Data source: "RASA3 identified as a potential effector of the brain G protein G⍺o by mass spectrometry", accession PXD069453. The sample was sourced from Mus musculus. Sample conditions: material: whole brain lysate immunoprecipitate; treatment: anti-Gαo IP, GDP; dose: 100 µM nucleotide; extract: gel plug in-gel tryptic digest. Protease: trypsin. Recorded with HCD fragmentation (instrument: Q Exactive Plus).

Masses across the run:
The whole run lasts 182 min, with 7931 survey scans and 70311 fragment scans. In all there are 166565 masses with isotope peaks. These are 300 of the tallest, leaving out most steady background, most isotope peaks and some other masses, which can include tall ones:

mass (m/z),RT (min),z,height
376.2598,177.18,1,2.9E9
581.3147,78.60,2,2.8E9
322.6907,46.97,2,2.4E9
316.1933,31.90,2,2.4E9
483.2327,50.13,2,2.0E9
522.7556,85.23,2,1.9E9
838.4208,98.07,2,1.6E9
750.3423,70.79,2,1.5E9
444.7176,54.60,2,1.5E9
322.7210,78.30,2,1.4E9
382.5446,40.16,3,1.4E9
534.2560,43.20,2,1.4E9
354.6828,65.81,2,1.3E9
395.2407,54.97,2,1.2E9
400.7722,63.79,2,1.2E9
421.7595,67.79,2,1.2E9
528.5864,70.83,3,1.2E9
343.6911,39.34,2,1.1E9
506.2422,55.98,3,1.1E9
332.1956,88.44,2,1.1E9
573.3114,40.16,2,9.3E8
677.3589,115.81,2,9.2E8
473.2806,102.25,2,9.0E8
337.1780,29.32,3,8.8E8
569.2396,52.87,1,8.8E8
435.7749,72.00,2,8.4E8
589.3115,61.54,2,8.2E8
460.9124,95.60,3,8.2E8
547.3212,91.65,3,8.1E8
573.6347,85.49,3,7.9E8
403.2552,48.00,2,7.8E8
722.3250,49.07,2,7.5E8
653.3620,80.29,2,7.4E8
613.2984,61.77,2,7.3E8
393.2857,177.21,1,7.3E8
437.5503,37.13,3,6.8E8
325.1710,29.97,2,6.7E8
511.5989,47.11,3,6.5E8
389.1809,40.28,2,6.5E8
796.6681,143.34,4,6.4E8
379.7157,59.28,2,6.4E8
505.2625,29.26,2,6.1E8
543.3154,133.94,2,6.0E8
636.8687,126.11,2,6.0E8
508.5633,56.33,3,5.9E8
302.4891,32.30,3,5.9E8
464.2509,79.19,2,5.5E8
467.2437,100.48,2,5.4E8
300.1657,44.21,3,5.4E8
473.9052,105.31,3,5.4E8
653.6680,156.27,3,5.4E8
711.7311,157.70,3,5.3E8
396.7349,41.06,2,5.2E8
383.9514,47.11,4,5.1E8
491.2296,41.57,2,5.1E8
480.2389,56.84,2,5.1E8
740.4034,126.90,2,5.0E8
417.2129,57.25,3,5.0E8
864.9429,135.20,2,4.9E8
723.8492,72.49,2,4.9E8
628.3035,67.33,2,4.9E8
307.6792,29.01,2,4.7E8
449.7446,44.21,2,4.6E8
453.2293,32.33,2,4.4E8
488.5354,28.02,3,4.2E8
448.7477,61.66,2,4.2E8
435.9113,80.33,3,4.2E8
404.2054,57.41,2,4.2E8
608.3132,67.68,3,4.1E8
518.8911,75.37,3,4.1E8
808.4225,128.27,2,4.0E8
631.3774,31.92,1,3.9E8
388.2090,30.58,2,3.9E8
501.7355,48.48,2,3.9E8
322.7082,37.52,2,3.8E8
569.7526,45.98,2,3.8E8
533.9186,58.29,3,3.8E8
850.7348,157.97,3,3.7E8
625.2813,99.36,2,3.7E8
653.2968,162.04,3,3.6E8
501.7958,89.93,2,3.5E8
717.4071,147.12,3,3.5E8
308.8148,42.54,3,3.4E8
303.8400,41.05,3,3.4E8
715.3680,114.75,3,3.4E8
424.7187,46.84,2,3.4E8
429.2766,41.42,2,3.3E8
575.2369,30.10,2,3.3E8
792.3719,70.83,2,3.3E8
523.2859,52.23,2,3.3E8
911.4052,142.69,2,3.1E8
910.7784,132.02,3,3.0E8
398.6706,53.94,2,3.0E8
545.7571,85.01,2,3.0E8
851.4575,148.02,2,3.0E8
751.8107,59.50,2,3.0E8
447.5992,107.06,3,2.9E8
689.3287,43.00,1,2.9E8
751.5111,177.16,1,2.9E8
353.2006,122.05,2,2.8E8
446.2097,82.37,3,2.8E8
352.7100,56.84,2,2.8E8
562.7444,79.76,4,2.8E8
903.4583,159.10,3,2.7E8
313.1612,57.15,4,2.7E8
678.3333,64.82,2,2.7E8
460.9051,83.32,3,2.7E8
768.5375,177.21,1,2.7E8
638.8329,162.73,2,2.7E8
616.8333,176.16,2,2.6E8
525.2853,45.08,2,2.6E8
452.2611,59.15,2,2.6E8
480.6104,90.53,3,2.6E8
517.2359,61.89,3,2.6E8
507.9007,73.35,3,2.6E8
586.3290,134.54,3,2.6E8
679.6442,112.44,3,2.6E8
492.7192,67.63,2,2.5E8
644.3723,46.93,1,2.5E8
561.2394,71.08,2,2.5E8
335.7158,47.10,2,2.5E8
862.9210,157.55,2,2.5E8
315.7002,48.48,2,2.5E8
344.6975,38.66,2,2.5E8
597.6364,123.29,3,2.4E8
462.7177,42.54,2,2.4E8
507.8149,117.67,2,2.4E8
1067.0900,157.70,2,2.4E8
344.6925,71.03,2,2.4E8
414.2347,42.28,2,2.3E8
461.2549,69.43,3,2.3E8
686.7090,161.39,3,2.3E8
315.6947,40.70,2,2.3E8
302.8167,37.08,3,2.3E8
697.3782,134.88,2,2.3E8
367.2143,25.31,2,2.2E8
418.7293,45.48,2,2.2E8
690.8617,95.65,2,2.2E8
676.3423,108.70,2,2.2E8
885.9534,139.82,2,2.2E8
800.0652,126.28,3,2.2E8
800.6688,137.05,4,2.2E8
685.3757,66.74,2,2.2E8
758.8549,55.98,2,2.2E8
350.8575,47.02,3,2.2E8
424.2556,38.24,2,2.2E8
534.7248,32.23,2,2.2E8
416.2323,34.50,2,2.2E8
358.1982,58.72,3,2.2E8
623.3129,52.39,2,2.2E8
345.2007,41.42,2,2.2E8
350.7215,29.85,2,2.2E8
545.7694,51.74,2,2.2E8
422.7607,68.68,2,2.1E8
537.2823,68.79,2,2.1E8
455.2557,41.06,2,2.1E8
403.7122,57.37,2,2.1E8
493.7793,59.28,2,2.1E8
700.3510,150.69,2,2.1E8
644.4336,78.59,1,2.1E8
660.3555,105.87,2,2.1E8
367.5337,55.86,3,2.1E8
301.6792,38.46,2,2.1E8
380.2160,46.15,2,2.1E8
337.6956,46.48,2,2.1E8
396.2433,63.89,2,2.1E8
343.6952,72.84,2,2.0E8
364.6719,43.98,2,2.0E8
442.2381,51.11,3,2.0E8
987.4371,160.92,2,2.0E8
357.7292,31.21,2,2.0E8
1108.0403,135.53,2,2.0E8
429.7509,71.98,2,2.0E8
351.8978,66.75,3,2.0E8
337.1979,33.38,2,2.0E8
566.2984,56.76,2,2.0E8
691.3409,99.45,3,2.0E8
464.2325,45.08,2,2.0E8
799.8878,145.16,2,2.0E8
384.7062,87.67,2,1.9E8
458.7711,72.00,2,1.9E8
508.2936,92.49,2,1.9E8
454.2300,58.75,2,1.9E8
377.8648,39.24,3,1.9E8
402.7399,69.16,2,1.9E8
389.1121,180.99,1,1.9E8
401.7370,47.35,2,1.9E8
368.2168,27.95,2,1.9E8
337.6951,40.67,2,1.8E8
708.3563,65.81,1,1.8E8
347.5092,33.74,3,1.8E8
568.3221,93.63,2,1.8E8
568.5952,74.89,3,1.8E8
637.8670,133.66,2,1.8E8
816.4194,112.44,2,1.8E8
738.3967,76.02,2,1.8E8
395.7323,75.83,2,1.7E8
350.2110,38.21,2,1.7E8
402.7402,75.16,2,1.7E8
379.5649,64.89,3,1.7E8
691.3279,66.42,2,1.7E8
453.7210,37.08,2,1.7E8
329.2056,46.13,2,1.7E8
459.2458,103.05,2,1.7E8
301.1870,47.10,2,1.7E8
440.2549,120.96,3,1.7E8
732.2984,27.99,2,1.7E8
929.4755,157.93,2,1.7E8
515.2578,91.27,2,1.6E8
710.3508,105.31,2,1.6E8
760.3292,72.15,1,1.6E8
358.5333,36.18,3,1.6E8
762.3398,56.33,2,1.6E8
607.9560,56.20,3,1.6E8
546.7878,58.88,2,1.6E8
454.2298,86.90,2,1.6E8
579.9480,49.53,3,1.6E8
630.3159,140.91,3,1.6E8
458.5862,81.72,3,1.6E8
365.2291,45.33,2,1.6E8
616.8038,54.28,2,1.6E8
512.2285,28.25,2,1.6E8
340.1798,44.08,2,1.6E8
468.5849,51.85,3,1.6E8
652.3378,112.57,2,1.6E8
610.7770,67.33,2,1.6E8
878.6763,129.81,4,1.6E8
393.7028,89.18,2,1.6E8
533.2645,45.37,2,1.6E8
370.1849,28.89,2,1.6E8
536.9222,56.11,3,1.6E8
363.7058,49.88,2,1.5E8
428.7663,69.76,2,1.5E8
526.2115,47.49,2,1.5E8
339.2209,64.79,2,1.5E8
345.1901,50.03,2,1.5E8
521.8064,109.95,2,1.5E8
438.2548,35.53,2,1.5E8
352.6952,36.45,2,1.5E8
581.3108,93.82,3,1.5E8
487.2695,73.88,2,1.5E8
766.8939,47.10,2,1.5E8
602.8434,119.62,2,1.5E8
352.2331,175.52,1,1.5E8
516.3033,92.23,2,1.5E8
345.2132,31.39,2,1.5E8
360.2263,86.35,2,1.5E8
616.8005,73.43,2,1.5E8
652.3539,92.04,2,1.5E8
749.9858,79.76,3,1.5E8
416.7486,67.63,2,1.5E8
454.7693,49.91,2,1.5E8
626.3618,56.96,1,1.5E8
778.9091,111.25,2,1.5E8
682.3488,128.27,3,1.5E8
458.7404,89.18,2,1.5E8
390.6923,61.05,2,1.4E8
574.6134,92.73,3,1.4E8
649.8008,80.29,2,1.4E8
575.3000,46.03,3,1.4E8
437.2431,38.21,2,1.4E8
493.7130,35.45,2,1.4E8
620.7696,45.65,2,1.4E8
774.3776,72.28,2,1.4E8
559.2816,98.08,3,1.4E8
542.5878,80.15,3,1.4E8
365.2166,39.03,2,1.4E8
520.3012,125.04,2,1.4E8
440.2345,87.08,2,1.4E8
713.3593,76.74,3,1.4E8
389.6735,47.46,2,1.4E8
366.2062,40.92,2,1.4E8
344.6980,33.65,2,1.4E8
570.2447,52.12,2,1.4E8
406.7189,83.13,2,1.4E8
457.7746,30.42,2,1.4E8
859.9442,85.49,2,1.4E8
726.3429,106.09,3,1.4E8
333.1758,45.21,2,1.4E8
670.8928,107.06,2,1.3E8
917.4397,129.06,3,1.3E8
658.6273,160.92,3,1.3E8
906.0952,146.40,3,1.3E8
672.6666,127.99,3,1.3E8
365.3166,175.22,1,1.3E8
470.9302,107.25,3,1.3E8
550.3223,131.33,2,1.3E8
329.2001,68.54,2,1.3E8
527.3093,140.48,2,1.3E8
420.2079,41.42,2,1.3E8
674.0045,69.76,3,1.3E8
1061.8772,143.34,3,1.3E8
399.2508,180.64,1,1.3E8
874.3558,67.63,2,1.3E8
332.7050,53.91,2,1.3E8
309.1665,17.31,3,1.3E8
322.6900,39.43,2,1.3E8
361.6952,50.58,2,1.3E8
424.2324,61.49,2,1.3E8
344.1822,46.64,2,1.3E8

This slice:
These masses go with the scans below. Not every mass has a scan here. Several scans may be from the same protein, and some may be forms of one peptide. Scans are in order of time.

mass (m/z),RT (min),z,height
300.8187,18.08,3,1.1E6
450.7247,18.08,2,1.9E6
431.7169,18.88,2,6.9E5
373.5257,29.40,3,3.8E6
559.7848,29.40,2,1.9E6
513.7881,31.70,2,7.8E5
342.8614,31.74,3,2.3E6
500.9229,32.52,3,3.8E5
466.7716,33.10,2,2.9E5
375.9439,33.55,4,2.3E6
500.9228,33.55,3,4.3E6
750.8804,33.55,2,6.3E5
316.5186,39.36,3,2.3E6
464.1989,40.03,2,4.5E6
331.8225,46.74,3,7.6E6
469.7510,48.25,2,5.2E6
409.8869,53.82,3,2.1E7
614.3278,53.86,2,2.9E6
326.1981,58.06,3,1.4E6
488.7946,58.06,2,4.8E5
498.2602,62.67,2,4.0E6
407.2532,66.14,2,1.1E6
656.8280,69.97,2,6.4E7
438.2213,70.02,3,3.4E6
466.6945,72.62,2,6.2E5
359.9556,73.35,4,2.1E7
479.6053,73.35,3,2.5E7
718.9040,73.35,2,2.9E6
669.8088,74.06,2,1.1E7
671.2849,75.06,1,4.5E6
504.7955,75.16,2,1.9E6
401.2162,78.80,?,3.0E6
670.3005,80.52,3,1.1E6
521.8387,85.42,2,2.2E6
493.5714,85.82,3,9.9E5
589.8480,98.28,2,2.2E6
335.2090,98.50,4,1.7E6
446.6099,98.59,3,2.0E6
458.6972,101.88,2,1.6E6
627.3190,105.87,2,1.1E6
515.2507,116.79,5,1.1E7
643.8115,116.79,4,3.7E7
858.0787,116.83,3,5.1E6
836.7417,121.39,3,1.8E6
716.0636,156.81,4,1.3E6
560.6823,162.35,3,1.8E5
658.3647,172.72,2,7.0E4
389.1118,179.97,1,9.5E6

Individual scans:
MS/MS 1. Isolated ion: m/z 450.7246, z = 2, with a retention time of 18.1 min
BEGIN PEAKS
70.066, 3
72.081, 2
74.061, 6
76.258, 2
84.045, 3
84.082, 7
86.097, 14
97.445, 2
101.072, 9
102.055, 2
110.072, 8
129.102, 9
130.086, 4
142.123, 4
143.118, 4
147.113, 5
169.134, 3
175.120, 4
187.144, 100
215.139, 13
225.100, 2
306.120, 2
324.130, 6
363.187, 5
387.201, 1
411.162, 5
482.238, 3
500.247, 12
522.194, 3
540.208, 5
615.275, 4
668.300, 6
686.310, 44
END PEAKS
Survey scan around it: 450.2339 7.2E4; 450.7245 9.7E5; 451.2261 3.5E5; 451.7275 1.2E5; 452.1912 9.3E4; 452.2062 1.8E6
Labelled peaks: 147.11 y1, 363.19 y3, 500.25 y4, 615.28 y5, 686.31 y6, 215.14 b2, 129.10 y1-H2O, 130.09 y1-NH3, 482.24 y4-H2O, 668.30 y6-H2O, 74.06 a1, 187.14 a2, 225.10 int. HS, 324.13 int. ADH, 411.16 int. ADHS, 84.05 imm. E-H2O, 84.08 imm. K-NH3, 86.10 imm. L/I, 102.06 imm. E, 110.07 imm. H
Proposed sequence: TIADHSEK
Match probability: 0.99
Source protein: Rho GTPase-activating protein 23 (Arhgap23, Q69ZH9)

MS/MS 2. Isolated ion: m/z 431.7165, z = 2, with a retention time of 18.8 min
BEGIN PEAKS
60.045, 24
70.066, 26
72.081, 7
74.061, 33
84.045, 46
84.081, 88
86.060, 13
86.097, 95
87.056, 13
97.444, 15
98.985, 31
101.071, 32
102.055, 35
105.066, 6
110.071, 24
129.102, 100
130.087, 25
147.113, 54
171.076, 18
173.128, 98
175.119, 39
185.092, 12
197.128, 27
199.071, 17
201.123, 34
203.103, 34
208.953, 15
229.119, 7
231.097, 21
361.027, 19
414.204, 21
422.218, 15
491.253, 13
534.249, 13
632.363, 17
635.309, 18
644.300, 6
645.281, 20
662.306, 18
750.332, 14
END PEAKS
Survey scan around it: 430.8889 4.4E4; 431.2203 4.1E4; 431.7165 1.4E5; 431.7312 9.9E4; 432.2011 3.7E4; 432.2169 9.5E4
Labelled peaks: 147.11 y1, 534.25 y5, 662.31 y6, 201.12 b2, 129.10 y1-H2O, 130.09 y1-NH3, 644.30 y6-H2O, 645.28 y6-NH3, 60.05 a1, 173.13 a2, 84.05 imm. Q-NH3, 84.08 imm. K-NH3, 86.10 imm. L/I, 101.07 imm. Q
Proposed sequence: SLQDQGSK
Match probability: 0.90
Source protein: Protein Hook homolog 3 (Hook3, Q8BUK6)

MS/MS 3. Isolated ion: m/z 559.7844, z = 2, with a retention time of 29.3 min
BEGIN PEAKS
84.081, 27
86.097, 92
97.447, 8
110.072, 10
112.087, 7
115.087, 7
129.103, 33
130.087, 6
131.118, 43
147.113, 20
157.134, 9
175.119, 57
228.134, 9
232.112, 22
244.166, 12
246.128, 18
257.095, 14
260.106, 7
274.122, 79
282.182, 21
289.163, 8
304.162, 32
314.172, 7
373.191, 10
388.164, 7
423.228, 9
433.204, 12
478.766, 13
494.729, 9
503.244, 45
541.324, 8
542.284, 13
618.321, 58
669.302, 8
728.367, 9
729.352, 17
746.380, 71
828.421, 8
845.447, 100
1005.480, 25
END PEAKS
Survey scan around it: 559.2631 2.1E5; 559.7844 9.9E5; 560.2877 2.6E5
Labelled peaks: 175.12 y1, 304.16 y2, 433.20 y3, 618.32 y5, 746.38 y6, 845.45 y7, 423.23 y7^2, 1005.48 y8, 503.24 y8^2, 274.12 b2, 373.19 b3, 728.37 y6-H2O, 729.35 y6-NH3, 828.42 y7-NH3, 494.73 y8-NH3^2, 246.13 a2, 228.13 int. VQ, 232.11 int. C[Carbamidomethyl]V-CO, 260.11 int. C[Carbamidomethyl]V, 388.16 int. C[Carbamidomethyl]VQ, 84.08 imm. K-NH3, 86.10 imm. L/I, 112.09 imm. R-NH3
Proposed sequence: IC[Carbamidomethyl]VQGKEER
Match probability: 0.99
Source protein: Unconventional myosin-VI (Myo6, Q64331)

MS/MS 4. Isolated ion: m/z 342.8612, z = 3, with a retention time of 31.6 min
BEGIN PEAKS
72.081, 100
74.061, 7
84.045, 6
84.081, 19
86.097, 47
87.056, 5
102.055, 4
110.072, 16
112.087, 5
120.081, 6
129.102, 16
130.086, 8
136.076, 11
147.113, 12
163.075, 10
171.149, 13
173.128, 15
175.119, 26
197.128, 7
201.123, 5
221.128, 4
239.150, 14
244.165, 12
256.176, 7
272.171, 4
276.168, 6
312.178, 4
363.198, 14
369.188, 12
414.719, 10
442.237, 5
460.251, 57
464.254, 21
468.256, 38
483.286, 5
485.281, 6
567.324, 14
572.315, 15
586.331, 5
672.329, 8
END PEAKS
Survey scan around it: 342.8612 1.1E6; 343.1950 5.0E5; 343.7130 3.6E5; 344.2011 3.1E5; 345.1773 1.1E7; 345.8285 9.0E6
Labelled peaks: 175.12 y1, 276.17 y2, 363.20 y3, 460.25 y4, 672.33 y6, 414.72 y7^2, 464.25 y8^2, 567.32 b5, 442.24 y4-H2O, 171.15 a2, 256.18 int. VR, 369.19 int. RPD, 468.26 int. VRPD, 72.08 imm. V, 74.06 imm. T, 112.09 imm. R-NH3
Proposed sequence: VVRPDPSTR
Match probability: 0.99
Source protein: Rho GTPase-activating protein 23 (Arhgap23, Q69ZH9)

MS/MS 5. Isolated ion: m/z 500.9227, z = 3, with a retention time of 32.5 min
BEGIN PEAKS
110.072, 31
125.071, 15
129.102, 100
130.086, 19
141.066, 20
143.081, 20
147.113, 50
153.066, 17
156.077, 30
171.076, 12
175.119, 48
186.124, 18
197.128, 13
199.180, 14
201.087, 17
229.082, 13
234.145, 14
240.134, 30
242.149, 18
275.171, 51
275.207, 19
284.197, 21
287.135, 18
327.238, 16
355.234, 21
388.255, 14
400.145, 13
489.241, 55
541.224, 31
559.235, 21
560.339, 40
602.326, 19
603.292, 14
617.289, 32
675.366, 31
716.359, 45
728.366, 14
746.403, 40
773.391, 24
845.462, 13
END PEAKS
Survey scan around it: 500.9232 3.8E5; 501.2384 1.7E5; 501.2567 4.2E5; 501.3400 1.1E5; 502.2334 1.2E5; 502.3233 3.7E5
Labelled peaks: 147.11 y1, 275.21 y2, 560.34 y5, 675.37 y6, 746.40 y7, 559.24 b5, 129.10 y1-H2O, 130.09 y1-NH3, 240.13 b2-H2O, 541.22 b5-H2O
Proposed sequence: EKDDAPVADGVEKK
Match probability: 0.99
Source protein: Neuromodulin (Gap43, P06837)

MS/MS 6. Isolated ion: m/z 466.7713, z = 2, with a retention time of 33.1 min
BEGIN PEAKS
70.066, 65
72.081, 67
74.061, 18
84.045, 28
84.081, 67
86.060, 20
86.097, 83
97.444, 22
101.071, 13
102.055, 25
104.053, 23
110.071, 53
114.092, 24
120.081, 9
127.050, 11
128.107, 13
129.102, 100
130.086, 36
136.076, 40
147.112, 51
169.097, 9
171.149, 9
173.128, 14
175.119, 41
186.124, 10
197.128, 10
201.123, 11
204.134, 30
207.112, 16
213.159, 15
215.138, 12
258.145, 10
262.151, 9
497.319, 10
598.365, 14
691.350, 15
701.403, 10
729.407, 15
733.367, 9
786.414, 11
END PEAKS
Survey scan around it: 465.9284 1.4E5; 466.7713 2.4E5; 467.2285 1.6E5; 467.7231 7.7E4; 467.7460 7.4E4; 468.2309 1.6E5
Labelled peaks: 147.11 y1, 204.13 y2, 497.32 b4, 598.37 b5, 729.41 b6, 129.10 y1-H2O, 130.09 y1-NH3, 186.12 y2-H2O, 72.08 imm. V, 74.06 imm. T, 84.05 imm. Q-NH3, 84.08 imm. K-NH3, 86.10 imm. L/I, 101.07 imm. Q, 104.05 imm. M
Proposed sequence: RVIQTMGK
Match probability: 0.98
Source protein: Sodium-dependent phosphate transporter 2 (Slc20a2, Q80UP8) (or a close relative)

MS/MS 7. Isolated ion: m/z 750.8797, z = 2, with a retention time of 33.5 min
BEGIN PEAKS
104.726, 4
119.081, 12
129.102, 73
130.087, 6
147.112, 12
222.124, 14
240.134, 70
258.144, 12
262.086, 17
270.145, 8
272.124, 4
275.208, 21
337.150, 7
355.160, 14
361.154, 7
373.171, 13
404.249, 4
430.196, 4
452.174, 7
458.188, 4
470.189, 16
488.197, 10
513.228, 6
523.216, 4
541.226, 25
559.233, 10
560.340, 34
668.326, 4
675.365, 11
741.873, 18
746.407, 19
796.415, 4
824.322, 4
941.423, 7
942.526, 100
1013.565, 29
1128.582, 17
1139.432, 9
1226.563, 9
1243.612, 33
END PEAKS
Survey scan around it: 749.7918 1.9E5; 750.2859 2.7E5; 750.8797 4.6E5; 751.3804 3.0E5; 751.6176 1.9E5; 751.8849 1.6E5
The same neutral mass as scan 5, in a different charge state. The peaks in common include that scan's b5, y1, y2, y5, y6 and y7.
Labelled peaks: 147.11 y1, 275.21 y2, 404.25 y3, 560.34 y5, 675.37 y6, 746.41 y7, 942.53 y9, 1013.57 y10, 1128.58 y11, 1243.61 y12, 258.14 b2, 373.17 b3, 488.20 b4, 559.23 b5, 941.42 b9, 1226.56 b12, 129.10 y1-H2O, 130.09 y1-NH3, 240.13 b2-H2O, 355.16 b3-H2O, 470.19 b4-H2O, 541.23 b5-H2O, 741.87 parent-H2O^2, 272.12 int. DGV, 430.20 int. KDDA
Proposed sequence: EKDDAPVADGVEKK
Match probability: 0.99
Source protein: Neuromodulin (Gap43, P06837)

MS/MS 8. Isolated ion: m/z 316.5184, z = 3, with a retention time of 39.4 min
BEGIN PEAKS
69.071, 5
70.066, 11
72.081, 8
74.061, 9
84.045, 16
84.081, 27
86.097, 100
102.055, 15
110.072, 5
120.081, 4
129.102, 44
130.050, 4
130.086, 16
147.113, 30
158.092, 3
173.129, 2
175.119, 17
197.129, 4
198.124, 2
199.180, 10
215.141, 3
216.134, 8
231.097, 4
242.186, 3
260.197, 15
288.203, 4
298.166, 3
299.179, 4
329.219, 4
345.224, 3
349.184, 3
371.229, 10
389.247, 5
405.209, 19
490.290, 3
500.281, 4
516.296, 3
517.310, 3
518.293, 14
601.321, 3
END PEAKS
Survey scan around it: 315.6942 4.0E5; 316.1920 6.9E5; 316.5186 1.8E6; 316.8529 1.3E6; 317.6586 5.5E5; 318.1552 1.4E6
Labelled peaks: 147.11 y1, 74.06 y1^2, 260.20 y2, 490.29 y4, 216.13 b2, 329.22 b3, 129.10 y1-H2O, 130.09 y1-NH3, 242.19 y2-H2O, 371.23 y3-H2O, 601.32 y5-H2O, 198.12 b2-H2O, 231.10 int. ET, 84.05 imm. E-H2O, 84.08 imm. K-NH3, 86.10 imm. L/I, 102.06 imm. E
Proposed sequence: SKIETELK
Match probability: 0.99
Source protein: Calcyclin-binding protein (Cacybp, Q9CXW3)

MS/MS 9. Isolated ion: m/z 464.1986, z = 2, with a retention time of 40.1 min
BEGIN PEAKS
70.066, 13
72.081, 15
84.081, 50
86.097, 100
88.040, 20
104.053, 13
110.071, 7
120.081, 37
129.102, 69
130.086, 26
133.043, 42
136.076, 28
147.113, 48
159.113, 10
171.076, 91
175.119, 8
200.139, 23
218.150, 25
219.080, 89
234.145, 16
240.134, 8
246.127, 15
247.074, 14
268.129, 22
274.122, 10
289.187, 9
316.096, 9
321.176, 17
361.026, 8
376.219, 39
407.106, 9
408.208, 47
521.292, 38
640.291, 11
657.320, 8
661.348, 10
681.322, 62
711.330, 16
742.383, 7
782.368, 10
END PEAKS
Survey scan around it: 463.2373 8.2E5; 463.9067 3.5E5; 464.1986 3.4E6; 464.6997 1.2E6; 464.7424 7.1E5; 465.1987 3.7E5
Labelled peaks: 147.11 y1, 234.15 y2, 321.18 y3, 408.21 y4, 521.29 y5, 681.32 y6, 247.07 b2, 407.11 b3, 129.10 y1-H2O, 130.09 y1-NH3, 88.04 a1, 219.08 a2, 246.13 int. C[Carbamidomethyl]L-CO, 274.12 int. C[Carbamidomethyl]L, 84.08 imm. K-NH3, 86.10 imm. L/I, 104.05 imm. M, 133.04 imm. C(cam)
Proposed sequence: DMC[Carbamidomethyl]LSSSK
Match probability: 0.99
Source protein: Synaptic vesicle glycoprotein 2B (Sv2b, Q8BG39)

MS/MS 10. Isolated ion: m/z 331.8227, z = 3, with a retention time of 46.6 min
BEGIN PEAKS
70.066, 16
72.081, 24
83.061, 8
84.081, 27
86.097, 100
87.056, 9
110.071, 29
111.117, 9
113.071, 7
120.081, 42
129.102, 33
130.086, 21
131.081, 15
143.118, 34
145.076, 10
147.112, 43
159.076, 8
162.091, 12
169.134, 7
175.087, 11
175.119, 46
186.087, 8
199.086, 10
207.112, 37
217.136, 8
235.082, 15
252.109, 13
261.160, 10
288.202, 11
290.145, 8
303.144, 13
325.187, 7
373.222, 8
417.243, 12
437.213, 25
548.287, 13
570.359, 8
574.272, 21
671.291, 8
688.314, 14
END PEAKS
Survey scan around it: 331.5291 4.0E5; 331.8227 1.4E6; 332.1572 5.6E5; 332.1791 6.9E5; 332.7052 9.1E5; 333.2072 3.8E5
Labelled peaks: 175.12 y1, 290.15 y2, 437.21 y3, 574.27 y4, 688.31 y5, 159.08 b2, 671.29 y5-NH3, 131.08 a2, 87.06 imm. N, 110.07 imm. H, 120.08 imm. F
Proposed sequence: ASFNHFDR
Match probability: 0.99
Source protein: Alpha-actinin-1 (Actn1, Q7TPR4) (or a close relative)

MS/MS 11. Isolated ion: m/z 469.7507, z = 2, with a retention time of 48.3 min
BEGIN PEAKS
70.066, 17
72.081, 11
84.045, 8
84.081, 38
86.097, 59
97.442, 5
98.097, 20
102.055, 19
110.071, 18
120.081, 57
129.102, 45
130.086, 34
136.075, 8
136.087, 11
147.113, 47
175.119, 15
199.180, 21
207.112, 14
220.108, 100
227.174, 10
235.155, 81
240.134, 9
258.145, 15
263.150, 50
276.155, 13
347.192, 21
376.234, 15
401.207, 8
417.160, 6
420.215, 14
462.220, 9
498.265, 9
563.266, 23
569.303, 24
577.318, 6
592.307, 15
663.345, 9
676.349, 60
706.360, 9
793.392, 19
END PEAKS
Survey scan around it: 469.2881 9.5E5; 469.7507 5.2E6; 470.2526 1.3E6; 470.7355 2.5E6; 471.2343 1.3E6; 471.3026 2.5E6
Labelled peaks: 147.11 y1, 276.16 y2, 347.19 y3, 462.22 y4, 563.27 y5, 676.35 y6, 263.15 b2, 376.23 b3, 592.31 b5, 663.35 b6, 129.10 y1-H2O, 130.09 y1-NH3, 258.15 y2-H2O, 98.10 a1, 235.16 a2, 417.16 int. TDAE, 72.08 imm. V, 84.05 imm. E-H2O, 84.08 imm. K-NH3, 86.10 imm. L/I, 102.06 imm. E, 110.07 imm. H
Proposed sequence: [Delta:H(2)C(2)]-VHLTDAEK
Match probability: 0.75
Source protein: Hemoglobin subunit beta-2 (Hbb-b2, P02089) (or a close relative), if the peptide is right

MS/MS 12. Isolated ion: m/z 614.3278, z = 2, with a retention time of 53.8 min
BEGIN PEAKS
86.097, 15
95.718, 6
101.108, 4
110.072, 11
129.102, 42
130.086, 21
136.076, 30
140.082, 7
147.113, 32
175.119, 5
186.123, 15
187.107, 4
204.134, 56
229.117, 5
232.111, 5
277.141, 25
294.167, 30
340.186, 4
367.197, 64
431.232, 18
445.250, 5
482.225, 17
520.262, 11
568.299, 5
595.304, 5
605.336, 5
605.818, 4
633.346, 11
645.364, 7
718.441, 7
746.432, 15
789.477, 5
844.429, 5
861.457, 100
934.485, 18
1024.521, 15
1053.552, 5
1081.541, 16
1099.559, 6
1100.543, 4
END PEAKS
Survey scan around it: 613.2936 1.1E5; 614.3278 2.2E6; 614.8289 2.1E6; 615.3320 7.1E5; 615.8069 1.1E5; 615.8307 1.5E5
Labelled peaks: 147.11 y1, 204.13 y2, 367.20 y3, 482.23 y4, 595.30 y5, 934.49 y8, 294.17 b2, 520.26 b4, 633.35 b5, 746.43 b6, 861.46 b7, 431.23 b7^2, 1024.52 b8, 1081.54 b9, 129.10 y1-H2O, 130.09 y1-NH3, 186.12 y2-H2O, 187.11 y2-NH3, 277.14 b2-NH3, 844.43 b7-NH3, 1053.55 a9, 605.82 parent-NH3^2, 229.12 int. ID, 340.19 int. PEL, 568.30 int. PELID, 86.10 imm. L/I, 101.11 imm. K, 110.07 imm. H, 136.08 imm. Y
Proposed sequence: HRPELIDYGK
Match probability: 0.99
Source protein: Alpha-actinin-1 (Actn1, Q7TPR4)

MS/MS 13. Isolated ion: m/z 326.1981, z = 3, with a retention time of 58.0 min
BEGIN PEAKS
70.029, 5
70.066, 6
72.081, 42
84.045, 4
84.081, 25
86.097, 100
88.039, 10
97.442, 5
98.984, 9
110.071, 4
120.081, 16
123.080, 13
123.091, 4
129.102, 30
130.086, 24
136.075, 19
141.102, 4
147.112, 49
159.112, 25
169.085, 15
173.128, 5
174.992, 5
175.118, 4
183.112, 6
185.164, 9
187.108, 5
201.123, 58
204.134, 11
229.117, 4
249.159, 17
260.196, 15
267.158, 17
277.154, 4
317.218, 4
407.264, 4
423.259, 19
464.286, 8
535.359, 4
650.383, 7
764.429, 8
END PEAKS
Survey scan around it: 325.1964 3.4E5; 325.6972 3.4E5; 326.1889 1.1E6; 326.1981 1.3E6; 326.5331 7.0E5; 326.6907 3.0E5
Labelled peaks: 147.11 y1, 260.20 y2, 407.26 y3, 204.13 y3^2, 535.36 y4, 650.38 y5, 764.43 y6, 129.10 y1-H2O, 130.09 y1-NH3, 277.15 b5-NH3^2, 185.16 a2, 72.08 imm. V, 84.08 imm. K-NH3, 86.10 imm. L/I, 88.04 imm. D, 120.08 imm. F
Proposed sequence: LVNDKFIK
Match probability: 0.99
Source protein: Synaptic vesicle glycoprotein 2B (Sv2b, Q8BG39)

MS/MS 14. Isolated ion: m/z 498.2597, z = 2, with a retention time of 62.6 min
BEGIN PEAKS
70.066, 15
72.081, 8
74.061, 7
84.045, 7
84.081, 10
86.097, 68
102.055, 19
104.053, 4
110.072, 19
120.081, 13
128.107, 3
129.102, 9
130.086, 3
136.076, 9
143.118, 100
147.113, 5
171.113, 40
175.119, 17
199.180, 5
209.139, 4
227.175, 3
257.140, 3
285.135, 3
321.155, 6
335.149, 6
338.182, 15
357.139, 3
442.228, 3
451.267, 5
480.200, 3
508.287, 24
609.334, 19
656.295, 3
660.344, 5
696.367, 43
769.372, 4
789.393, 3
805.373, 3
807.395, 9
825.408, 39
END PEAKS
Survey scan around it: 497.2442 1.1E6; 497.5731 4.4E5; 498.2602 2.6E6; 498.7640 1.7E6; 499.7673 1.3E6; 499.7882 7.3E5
Labelled peaks: 175.12 y1, 338.18 y2, 451.27 y3, 508.29 y4, 609.33 y5, 696.37 y6, 825.41 y7, 171.11 b2, 321.16 y2-NH3, 807.40 y7-H2O, 143.12 a2, 74.06 imm. T, 84.05 imm. E-H2O, 86.10 imm. L/I, 102.06 imm. E, 136.08 imm. Y
Proposed sequence: GLESTGIYR
Match probability: 0.99
Source protein: Rho GTPase-activating protein 23 (Arhgap23, Q69ZH9)

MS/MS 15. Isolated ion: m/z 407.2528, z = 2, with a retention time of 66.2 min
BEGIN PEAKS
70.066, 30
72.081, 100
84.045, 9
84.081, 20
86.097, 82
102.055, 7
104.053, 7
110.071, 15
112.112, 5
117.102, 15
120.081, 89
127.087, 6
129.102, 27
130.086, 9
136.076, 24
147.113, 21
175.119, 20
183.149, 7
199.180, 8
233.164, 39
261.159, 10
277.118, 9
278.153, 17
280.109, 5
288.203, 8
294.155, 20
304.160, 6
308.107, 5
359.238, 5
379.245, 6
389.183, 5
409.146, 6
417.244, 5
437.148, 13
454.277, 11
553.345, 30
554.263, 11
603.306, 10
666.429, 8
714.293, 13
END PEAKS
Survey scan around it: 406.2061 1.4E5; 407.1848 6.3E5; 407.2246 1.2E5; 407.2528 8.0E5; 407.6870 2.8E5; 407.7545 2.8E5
Labelled peaks: 147.11 y1, 454.28 y4, 553.35 y5, 666.43 y6, 261.16 b2, 417.24 b4, 129.10 y1-H2O, 130.09 y1-NH3, 379.25 y3-H2O, 233.16 a2, 294.16 int. VGH, 72.08 imm. V, 84.08 imm. K-NH3, 86.10 imm. L/I, 110.07 imm. H, 120.08 imm. F
Proposed sequence: FLVGHLK
Match probability: 0.99
Source protein: Rho GTPase-activating protein 23 (Arhgap23, Q69ZH9)

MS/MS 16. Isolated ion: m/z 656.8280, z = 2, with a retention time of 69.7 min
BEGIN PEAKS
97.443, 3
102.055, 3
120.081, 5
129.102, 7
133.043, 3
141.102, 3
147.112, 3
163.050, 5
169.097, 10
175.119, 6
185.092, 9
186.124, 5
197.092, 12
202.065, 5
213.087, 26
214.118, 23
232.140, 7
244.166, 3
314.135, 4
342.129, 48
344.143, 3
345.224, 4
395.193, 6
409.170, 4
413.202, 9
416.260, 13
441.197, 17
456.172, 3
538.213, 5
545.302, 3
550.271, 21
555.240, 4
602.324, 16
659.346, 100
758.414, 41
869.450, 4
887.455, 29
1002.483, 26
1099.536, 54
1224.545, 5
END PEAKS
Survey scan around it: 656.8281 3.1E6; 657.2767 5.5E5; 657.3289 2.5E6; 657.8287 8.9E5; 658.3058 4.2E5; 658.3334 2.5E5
Labelled peaks: 175.12 y1, 232.14 y2, 345.22 y3, 416.26 y4, 545.30 y5, 602.32 y6, 659.35 y7, 758.41 y8, 887.46 y9, 1002.48 y10, 1099.54 y11, 550.27 y11^2, 214.12 b2, 555.24 b5, 869.45 y9-H2O, 197.09 b2-NH3, 409.17 b4-NH3, 538.21 b5-NH3, 186.12 a2, 185.09 int. PD-CO, 213.09 int. PD, 342.13 int. PDE, 344.14 int. DEV, 441.20 int. PDEV, 456.17 int. NPDE, 102.06 imm. E
Proposed sequence: VNPDEVGGEALGR
Match probability: 0.99
Source protein: Hemoglobin subunit beta-2 (Hbb-b2, P02089) (or a close relative)

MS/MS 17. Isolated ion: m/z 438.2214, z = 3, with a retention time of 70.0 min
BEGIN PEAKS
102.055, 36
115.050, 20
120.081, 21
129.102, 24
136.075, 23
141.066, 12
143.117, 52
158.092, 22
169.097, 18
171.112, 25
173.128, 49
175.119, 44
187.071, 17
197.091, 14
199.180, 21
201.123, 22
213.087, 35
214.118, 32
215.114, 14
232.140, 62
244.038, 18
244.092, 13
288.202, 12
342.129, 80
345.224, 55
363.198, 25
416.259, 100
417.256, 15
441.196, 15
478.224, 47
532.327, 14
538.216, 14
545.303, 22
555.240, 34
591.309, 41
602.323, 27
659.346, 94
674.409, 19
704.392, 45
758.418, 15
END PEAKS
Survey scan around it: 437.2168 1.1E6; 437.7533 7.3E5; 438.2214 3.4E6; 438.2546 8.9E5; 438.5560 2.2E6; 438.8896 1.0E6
The same neutral mass as scan 16, at another charge and at about the same time. The peaks in common include scan 16's y1, y2, y3, y4, y5, y6, y7 and y8.
Labelled peaks: 175.12 y1, 232.14 y2, 345.22 y3, 416.26 y4, 545.30 y5, 602.32 y6, 659.35 y7, 758.42 y8, 214.12 b2, 555.24 b5, 158.09 y1-NH3, 215.11 y2-NH3, 197.09 b2-NH3, 538.22 b5-NH3, 115.05 int. GG, 143.12 int. LG-CO, 171.11 int. LG, 187.07 int. GE, 213.09 int. PD, 244.09 int. GGE, 342.13 int. PDE, 441.20 int. PDEV, 102.06 imm. E
Proposed sequence: VNPDEVGGEALGR
Match probability: 0.99
Source protein: Hemoglobin subunit beta-2 (Hbb-b2, P02089) (or a close relative)

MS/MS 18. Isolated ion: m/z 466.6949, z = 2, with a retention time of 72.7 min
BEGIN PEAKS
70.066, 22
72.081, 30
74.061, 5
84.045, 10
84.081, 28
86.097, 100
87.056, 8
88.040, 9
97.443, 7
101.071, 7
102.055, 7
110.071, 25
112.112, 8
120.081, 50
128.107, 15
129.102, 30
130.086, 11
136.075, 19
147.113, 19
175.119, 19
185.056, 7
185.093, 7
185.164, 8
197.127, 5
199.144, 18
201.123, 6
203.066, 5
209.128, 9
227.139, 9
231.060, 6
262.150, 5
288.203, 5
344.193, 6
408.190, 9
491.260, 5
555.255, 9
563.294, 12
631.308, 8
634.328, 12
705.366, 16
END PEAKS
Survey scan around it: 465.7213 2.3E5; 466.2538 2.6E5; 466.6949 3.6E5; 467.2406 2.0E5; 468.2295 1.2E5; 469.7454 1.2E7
Labelled peaks: 147.11 y1, 408.19 y4, 555.26 y5, 231.06 b2, 129.10 y1-H2O, 130.09 y1-NH3, 344.19 y4-CH4SO, 491.26 y5-CH4SO, 88.04 a1, 203.07 a2, 84.08 imm. K-NH3, 120.08 imm. F
Proposed sequence: DDFFGM[Oxidation]GK
Match probability: 0.99
Source protein: C-Jun-amino-terminal kinase-interacting protein 3 (Mapk8ip3, Q9ESN9)

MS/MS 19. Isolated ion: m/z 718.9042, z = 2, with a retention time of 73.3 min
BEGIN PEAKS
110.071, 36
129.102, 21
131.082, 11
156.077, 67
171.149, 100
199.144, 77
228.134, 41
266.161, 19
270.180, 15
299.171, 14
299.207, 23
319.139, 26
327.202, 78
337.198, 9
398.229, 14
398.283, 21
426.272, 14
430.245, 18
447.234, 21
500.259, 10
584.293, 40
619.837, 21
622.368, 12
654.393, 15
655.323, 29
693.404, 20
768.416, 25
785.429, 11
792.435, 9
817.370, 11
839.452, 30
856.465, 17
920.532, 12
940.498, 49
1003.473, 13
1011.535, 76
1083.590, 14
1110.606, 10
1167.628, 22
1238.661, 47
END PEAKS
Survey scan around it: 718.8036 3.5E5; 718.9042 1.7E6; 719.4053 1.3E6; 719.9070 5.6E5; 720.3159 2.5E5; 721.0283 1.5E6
Labelled peaks: 156.08 y1, 319.14 y2, 447.23 y3, 584.29 y4, 768.42 y6, 839.45 y7, 940.50 y8, 1011.54 y9, 1110.61 y10, 1167.63 y11, 1238.66 y12, 619.84 y12^2, 199.14 b2, 270.18 b3, 327.20 b4, 426.27 b5, 171.15 a2, 299.21 a4, 228.13 int. VAG, 266.16 int. HK, 299.17 int. AGVA, 337.20 int. AHK, 500.26 int. AHKY, 110.07 imm. H
Proposed sequence: VVAGVATALAHKYH
Match probability: 0.99
Source protein: Hemoglobin subunit beta-2 (Hbb-b2, P02089) (or a close relative)

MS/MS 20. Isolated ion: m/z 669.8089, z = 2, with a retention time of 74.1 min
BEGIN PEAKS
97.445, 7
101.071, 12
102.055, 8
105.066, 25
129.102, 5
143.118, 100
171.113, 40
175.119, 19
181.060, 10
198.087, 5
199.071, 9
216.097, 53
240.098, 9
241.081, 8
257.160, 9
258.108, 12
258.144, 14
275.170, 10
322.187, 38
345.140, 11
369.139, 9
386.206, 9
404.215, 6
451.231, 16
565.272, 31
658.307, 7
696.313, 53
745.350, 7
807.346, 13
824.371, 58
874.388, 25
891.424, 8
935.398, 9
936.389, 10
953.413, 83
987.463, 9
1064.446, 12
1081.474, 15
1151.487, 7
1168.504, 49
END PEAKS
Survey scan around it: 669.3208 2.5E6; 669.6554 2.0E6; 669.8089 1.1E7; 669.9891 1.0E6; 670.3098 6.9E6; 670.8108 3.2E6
Labelled peaks: 175.12 y1, 322.19 y2, 451.23 y3, 565.27 y4, 696.31 y5, 824.37 y6, 953.41 y7, 1081.47 y8, 1168.50 y9, 171.11 b2, 258.14 b3, 386.21 b4, 807.35 y6-NH3, 935.40 y7-H2O, 936.39 y7-NH3, 1064.45 y8-NH3, 1151.49 y9-NH3, 143.12 a2, 198.09 int. SQ-H2O, 216.10 int. SQ, 240.10 int. QE-H2O, 258.11 int. QE, 345.14 int. SQE, 101.07 imm. Q, 102.06 imm. E
Proposed sequence: GISQEQMNEFR
Match probability: 0.99
Source protein: Alpha-actinin-1 (Actn1, Q7TPR4)

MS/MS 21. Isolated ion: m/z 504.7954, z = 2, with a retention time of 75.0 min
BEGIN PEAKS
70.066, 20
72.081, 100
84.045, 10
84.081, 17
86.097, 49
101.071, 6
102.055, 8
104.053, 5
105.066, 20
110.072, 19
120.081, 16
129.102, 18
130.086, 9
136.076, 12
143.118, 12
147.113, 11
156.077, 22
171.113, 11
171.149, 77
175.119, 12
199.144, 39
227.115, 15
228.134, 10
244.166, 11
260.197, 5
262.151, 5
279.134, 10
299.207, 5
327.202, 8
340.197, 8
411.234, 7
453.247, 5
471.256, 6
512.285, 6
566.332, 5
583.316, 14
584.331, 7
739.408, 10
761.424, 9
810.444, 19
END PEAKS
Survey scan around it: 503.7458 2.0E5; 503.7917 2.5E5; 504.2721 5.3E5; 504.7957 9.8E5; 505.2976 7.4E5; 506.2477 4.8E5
Compared with scan 19, this peptide measures about 428.22 Da lighter. Shared peaks include that scan's b2, b4 and y1. Moved by the same mass: scan 19's y6 to 340.20 (y3 here), y7 to 411.23 (y4 here), y8 to 512.29 (y5 here), y9 to 583.32 (y6 here), y11 to 739.41 (y8 here).
Labelled peaks: 156.08 y1, 227.12 y2, 340.20 y3, 411.23 y4, 512.29 y5, 583.32 y6, 739.41 y8, 810.44 y9, 199.14 b2, 327.20 b4, 171.15 a2, 299.21 a4, 143.12 int. VA-CO, 171.11 int. VA, 228.13 int. VAG, 72.08 imm. V, 86.10 imm. L/I, 110.07 imm. H
Proposed sequence: VVAGVATALAH
Match probability: 0.99
Source protein: Hemoglobin subunit beta-2 (Hbb-b2, P02089) (or a close relative)

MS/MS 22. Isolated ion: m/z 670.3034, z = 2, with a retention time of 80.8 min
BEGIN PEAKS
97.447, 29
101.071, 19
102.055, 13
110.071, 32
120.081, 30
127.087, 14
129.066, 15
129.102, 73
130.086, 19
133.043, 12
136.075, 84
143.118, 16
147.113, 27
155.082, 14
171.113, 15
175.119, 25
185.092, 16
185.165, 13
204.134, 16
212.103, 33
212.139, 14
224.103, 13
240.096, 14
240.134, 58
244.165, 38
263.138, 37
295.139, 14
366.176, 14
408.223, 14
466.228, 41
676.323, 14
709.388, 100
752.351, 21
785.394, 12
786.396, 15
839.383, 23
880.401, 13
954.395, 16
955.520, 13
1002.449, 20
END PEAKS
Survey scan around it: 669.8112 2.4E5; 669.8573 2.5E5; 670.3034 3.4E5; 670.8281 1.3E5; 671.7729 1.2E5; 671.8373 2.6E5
Labelled peaks: 175.12 y1, 954.40 y7, 171.11 b2, 240.13 b3-H2O, 143.12 a2, 101.07 imm. Q, 102.06 imm. E, 120.08 imm. F
Proposed sequence: GISQEQMN[Deamidated]EFR
Match probability: 0.15
Could also be: GISQEQ[Deamidated]MNEFR (0.15)
Source protein: Alpha-actinin-1 (Actn1, Q7TPR4), if the peptide is right

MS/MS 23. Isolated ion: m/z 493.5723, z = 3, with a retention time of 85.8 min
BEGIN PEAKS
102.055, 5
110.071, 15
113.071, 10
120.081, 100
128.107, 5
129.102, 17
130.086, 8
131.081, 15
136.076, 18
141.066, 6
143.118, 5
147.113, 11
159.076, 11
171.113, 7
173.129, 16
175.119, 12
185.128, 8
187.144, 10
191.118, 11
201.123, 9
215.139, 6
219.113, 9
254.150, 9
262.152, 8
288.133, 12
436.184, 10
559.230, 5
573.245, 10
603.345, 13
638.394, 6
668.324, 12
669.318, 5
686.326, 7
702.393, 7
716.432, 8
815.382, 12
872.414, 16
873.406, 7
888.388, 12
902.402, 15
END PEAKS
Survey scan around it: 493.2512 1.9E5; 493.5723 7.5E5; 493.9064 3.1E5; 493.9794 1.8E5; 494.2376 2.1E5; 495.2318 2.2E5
Labelled peaks: none
Proposed sequence: none found

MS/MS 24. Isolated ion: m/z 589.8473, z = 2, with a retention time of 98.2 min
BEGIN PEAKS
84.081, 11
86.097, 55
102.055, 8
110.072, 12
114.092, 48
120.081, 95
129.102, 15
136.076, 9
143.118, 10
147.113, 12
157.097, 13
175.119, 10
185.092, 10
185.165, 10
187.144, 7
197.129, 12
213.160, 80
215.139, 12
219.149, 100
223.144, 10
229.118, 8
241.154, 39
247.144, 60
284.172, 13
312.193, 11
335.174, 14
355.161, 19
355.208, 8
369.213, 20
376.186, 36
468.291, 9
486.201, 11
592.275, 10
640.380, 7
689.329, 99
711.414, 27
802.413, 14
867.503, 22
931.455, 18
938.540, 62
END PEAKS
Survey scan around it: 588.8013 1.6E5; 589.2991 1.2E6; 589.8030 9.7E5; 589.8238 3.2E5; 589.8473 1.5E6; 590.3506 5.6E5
Labelled peaks: 147.11 y1, 284.17 y2, 355.21 y3, 640.38 y6, 867.50 y9, 938.54 y10, 241.15 b2, 312.19 b3, 369.21 b4, 711.41 b8, 129.10 y1-H2O, 223.14 b2-H2O, 114.09 a1, 213.16 a2, 157.10 int. GV, 84.08 imm. K-NH3, 86.10 imm. L/I, 110.07 imm. H
Proposed sequence: [Acetyl]-VVAGVATALAHK
Match probability: 0.70
Source protein: Hemoglobin subunit beta-2 (Hbb-b2, P02089) (or a close relative), if the peptide is right

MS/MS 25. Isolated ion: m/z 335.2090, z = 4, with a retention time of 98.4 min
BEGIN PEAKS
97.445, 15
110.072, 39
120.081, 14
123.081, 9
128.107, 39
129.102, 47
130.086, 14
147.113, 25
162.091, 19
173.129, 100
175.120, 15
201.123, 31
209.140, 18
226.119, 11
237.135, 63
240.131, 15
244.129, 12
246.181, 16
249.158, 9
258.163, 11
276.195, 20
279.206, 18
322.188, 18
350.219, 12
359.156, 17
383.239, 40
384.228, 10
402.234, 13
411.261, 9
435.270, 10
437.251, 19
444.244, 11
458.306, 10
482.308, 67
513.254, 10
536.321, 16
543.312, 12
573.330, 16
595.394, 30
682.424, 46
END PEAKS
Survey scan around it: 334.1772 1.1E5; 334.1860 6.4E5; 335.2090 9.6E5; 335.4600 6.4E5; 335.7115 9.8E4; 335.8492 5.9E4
Labelled peaks: 147.11 y1, 246.18 y2, 383.24 y3, 482.31 y4, 595.39 y5, 682.42 y6, 444.24 b4, 543.31 b5, 129.10 y1-H2O, 130.09 y1-NH3, 350.22 int. LVH, 437.25 int. SLVH, 110.07 imm. H
Proposed sequence: LKDSVLSLVHVK
Match probability: 0.99
Source protein: C-Jun-amino-terminal kinase-interacting protein 3 (Mapk8ip3, Q9ESN9)

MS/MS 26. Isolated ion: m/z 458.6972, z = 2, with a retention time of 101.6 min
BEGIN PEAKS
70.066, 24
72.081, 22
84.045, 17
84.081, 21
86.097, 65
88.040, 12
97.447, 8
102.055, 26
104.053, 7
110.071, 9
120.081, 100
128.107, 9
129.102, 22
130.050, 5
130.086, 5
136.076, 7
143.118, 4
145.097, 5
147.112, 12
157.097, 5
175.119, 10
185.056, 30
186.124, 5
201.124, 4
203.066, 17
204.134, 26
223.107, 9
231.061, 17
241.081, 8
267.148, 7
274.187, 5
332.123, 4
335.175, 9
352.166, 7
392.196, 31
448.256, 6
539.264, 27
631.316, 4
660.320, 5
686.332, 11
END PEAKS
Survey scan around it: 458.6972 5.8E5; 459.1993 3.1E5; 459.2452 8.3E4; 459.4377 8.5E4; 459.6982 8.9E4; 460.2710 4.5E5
Against scan 18, this peptide measures about 16.00 Da lighter. Recurring here: that scan's b2 and y1. Shifted by that mass: that scan's y4 to 392.20, y5 to 539.26.
Labelled peaks: 147.11 y1, 204.13 y2, 335.18 y3, 392.20 y4, 539.26 y5, 686.33 y6, 231.06 b2, 129.10 y1-H2O, 130.09 y1-NH3, 186.12 y2-H2O, 88.04 a1, 203.07 a2, 352.17 int. FFG, 84.08 imm. K-NH3, 104.05 imm. M, 120.08 imm. F
Proposed sequence: DDFFGMGK
Match probability: 0.99
Source protein: C-Jun-amino-terminal kinase-interacting protein 3 (Mapk8ip3, Q9ESN9)

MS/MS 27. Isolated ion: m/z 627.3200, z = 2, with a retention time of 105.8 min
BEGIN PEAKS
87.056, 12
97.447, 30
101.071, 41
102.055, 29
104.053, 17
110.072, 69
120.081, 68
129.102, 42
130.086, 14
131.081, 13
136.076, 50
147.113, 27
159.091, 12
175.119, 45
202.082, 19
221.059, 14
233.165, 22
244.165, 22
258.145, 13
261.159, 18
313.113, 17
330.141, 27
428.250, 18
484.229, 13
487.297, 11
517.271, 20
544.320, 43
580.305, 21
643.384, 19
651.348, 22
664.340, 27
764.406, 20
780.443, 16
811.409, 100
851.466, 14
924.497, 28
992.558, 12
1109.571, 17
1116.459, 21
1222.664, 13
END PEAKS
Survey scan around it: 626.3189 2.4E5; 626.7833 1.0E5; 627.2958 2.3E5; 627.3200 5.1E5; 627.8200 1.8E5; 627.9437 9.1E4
Labelled peaks: 175.12 y1, 517.27 y5, 664.34 y6, 811.41 y7, 924.50 y8, 202.08 b2, 330.14 b3, 313.11 b3-NH3, 87.06 imm. N, 101.07 imm. Q, 102.06 imm. E, 120.08 imm. F
Proposed sequence: SNQIFFGEVGR
Match probability: 0.99
Source protein: Mitoguardin 2 (Miga2, Q8BK03)

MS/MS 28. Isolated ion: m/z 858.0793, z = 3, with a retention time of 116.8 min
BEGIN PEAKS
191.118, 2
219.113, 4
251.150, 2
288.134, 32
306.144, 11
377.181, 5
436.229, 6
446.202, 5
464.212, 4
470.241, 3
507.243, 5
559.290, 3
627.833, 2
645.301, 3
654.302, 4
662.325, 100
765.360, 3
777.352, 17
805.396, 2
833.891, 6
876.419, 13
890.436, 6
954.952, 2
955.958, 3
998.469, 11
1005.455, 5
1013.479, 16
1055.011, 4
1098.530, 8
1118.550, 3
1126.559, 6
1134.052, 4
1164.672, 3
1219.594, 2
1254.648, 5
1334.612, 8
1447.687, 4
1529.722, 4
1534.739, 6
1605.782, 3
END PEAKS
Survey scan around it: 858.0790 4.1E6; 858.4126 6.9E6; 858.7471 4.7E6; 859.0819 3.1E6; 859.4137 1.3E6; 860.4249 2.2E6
Labelled peaks: 436.23 y3, 662.33 y5, 777.35 y6, 876.42 y7, 1013.48 y8, 507.24 y8^2, 1126.56 y9, 1254.65 y10, 627.83 y10^2, 1529.72 y12, 765.36 y12^2, 833.89 y13^2, 890.44 y14^2, 954.95 y15^2, 998.47 y16^2, 1055.01 y17^2, 1098.53 y18^2, 1134.05 y19^2, 306.14 b3, 377.18 b4, 464.21 b5, 955.96 b17^2, 645.30 y5-NH3, 288.13 b3-H2O, 446.20 b5-H2O, 559.29 b6-H2O, 191.12 int. FA-CO, 219.11 int. FA, 251.15 int. LH
Proposed sequence: GTFASLSELHC[Carbamidomethyl]DKLHVDPENFR
Match probability: 0.99
Source protein: Hemoglobin subunit beta-2 (Hbb-b2, P02089) (or a close relative)

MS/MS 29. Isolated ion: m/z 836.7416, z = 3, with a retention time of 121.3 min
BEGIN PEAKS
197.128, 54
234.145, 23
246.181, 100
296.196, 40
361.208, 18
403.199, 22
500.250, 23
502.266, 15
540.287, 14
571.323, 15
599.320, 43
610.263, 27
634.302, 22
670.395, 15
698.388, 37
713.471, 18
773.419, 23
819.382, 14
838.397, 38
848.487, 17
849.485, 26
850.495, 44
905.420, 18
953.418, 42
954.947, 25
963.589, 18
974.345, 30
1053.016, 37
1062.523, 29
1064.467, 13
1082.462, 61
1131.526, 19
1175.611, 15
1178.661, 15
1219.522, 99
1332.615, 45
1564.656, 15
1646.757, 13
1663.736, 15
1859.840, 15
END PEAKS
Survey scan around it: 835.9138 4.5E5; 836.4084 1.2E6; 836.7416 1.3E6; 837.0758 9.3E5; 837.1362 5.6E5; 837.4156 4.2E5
Labelled peaks: none
Proposed sequence: not identified

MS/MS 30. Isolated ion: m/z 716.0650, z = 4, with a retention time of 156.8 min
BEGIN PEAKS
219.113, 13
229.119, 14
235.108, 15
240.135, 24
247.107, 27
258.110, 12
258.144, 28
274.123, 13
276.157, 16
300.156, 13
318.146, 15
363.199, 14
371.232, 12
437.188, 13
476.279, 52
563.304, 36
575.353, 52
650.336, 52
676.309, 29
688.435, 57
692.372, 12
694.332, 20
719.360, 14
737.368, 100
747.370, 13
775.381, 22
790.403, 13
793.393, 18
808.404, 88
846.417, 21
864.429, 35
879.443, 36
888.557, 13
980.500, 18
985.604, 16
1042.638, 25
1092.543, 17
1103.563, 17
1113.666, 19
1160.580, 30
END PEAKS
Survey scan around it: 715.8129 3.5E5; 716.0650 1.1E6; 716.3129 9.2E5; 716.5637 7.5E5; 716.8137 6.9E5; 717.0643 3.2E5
Labelled peaks: 276.16 y2, 476.28 y4, 676.31 b7, 258.14 y2-H2O, 371.23 y3-H2O
Proposed sequence: ADSAIMSWDIPEDDGGGEITC[Carbamidomethyl]YSIEK at M+2
Match probability: 0.25
Source protein: Titin (Ttn, A2ASS6), if the peptide is right

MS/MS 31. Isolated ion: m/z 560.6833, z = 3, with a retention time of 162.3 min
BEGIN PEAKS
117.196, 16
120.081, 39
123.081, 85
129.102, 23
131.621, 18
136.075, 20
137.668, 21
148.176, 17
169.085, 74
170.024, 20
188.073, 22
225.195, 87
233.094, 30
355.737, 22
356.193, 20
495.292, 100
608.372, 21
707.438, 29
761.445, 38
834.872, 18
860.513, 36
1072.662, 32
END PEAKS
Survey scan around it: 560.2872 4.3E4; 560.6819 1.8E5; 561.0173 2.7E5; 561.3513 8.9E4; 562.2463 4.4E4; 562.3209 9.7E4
Labelled peaks: 761.45 y7, 860.51 y8, 1072.66 y10, 495.29 b5, 608.37 b6, 707.44 b7, 129.10 y1-H2O, 225.20 a2, 356.19 int. LGNA
Proposed sequence: [Delta:H(2)C(2)]-LLGNAIVIVLGHHLGK
Match probability: 0.40
Source protein: Hemoglobin subunit beta-2 (Hbb-b2, P02089) (or a close relative), if the peptide is right

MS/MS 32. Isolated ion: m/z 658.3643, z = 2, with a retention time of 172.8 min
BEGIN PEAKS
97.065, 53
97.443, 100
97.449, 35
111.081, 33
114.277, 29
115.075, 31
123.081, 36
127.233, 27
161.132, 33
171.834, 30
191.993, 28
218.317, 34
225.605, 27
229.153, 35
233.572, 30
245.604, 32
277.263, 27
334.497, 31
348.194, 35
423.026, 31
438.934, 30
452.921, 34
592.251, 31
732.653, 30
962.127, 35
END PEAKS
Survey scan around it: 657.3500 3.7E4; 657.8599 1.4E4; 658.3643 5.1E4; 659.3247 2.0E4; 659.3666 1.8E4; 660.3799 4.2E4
Labelled peaks: none
Proposed sequence: no confident match

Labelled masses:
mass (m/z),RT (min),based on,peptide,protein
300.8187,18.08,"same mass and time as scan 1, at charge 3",TIADHSEK,Arhgap23
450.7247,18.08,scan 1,TIADHSEK,Arhgap23
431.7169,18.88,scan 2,SLQDQGSK,Hook3
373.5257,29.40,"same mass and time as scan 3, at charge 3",IC[Carbamidomethyl]VQGKEER,Myo6
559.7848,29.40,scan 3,IC[Carbamidomethyl]VQGKEER,Myo6
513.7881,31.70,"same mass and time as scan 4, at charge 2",VVRPDPSTR,Arhgap23
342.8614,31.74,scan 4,VVRPDPSTR,Arhgap23
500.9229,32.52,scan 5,EKDDAPVADGVEKK,Gap43
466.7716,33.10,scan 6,RVIQTMGK,Slc20a2 (or a close relative)
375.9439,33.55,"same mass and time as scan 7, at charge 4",EKDDAPVADGVEKK,Gap43
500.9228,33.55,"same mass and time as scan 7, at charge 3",EKDDAPVADGVEKK,Gap43
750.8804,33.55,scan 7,EKDDAPVADGVEKK,Gap43
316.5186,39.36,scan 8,SKIETELK,Cacybp
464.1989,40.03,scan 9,DMC[Carbamidomethyl]LSSSK,Sv2b
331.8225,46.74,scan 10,ASFNHFDR,Actn1 (or a close relative)
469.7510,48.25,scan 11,[Delta:H(2)C(2)]-VHLTDAEK (uncertain),"Hbb-b2 (or a close relative), if the peptide is right"
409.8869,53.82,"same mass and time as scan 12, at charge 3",HRPELIDYGK,Actn1
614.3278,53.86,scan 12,HRPELIDYGK,Actn1
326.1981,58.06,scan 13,LVNDKFIK,Sv2b
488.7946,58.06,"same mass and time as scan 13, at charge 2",LVNDKFIK,Sv2b
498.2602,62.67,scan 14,GLESTGIYR,Arhgap23
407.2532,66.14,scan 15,FLVGHLK,Arhgap23
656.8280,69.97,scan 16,VNPDEVGGEALGR,Hbb-b2 (or a close relative)
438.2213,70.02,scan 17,VNPDEVGGEALGR,Hbb-b2 (or a close relative)
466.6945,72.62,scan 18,DDFFGM[Oxidation]GK,Mapk8ip3
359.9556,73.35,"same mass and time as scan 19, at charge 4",VVAGVATALAHKYH,Hbb-b2 (or a close relative)
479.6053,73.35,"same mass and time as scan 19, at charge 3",VVAGVATALAHKYH,Hbb-b2 (or a close relative)
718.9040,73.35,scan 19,VVAGVATALAHKYH,Hbb-b2 (or a close relative)
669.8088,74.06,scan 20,GISQEQMNEFR,Actn1
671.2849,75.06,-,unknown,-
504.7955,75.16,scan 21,VVAGVATALAH,Hbb-b2 (or a close relative)
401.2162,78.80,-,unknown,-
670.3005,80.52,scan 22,GISQEQMN[Deamidated]EFR (only a guess),"Actn1, if the peptide is right"
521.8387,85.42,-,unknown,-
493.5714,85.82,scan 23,unknown,-
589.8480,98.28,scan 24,[Acetyl]-VVAGVATALAHK (uncertain),"Hbb-b2 (or a close relative), if the peptide is right"
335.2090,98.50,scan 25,LKDSVLSLVHVK,Mapk8ip3
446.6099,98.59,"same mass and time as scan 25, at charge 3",LKDSVLSLVHVK,Mapk8ip3
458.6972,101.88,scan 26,DDFFGMGK,Mapk8ip3
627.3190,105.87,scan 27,SNQIFFGEVGR,Miga2
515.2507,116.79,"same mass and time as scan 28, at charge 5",GTFASLSELHC[Carbamidomethyl]DKLHVDPENFR,Hbb-b2 (or a close relative)
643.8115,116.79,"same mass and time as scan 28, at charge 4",GTFASLSELHC[Carbamidomethyl]DKLHVDPENFR,Hbb-b2 (or a close relative)
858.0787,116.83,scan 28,GTFASLSELHC[Carbamidomethyl]DKLHVDPENFR,Hbb-b2 (or a close relative)
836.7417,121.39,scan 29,unknown,-
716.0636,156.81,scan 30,ADSAIMSWDIPEDDGGGEITC[Carbamidomethyl]YSIEK at M+2 (only a guess),"Ttn, if the peptide is right"
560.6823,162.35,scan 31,[Delta:H(2)C(2)]-LLGNAIVIVLGHHLGK (only a guess),"Hbb-b2 (or a close relative), if the peptide is right"
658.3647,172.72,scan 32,unknown,-
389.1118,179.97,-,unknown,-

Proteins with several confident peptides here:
- Scans 1, 4, 14 and 15: 4 peptides of Rho GTPase-activating protein 23 (Arhgap23, Q69ZH9). These scans cover residues 466-474, 930-938 and 1030-1044 of its 1483 residues.
- Scans 9 and 13: 2 peptides of Synaptic vesicle glycoprotein 2B (Sv2b, Q8BG39). These scans cover residues 139-146 and 454-461 of its 683 residues.
- Scans 10, 12 and 20: 3 peptides of Alpha-actinin-1 (Actn1, Q7TPR4). These scans cover residues 186-195 and 742-760 of its 892 residues. 1 of the peptides could also come from a close relative. Scan 22 may belong here too.
- Scans 16, 17, 19, 21 and 28: 4 peptides of Hemoglobin subunit beta-2 (Hbb-b2, P02089). These scans cover residues 19-31, 84-105 and 134-147 of its 147 residues. 3 of the peptides could also come from a close relative. Scans 11, 24 and 31 may belong here too.
- Scans 18, 25 and 26: 2 peptides of C-Jun-amino-terminal kinase-interacting protein 3 (Mapk8ip3, Q9ESN9). These scans cover residues 412-419 and 999-1010 of its 1337 residues.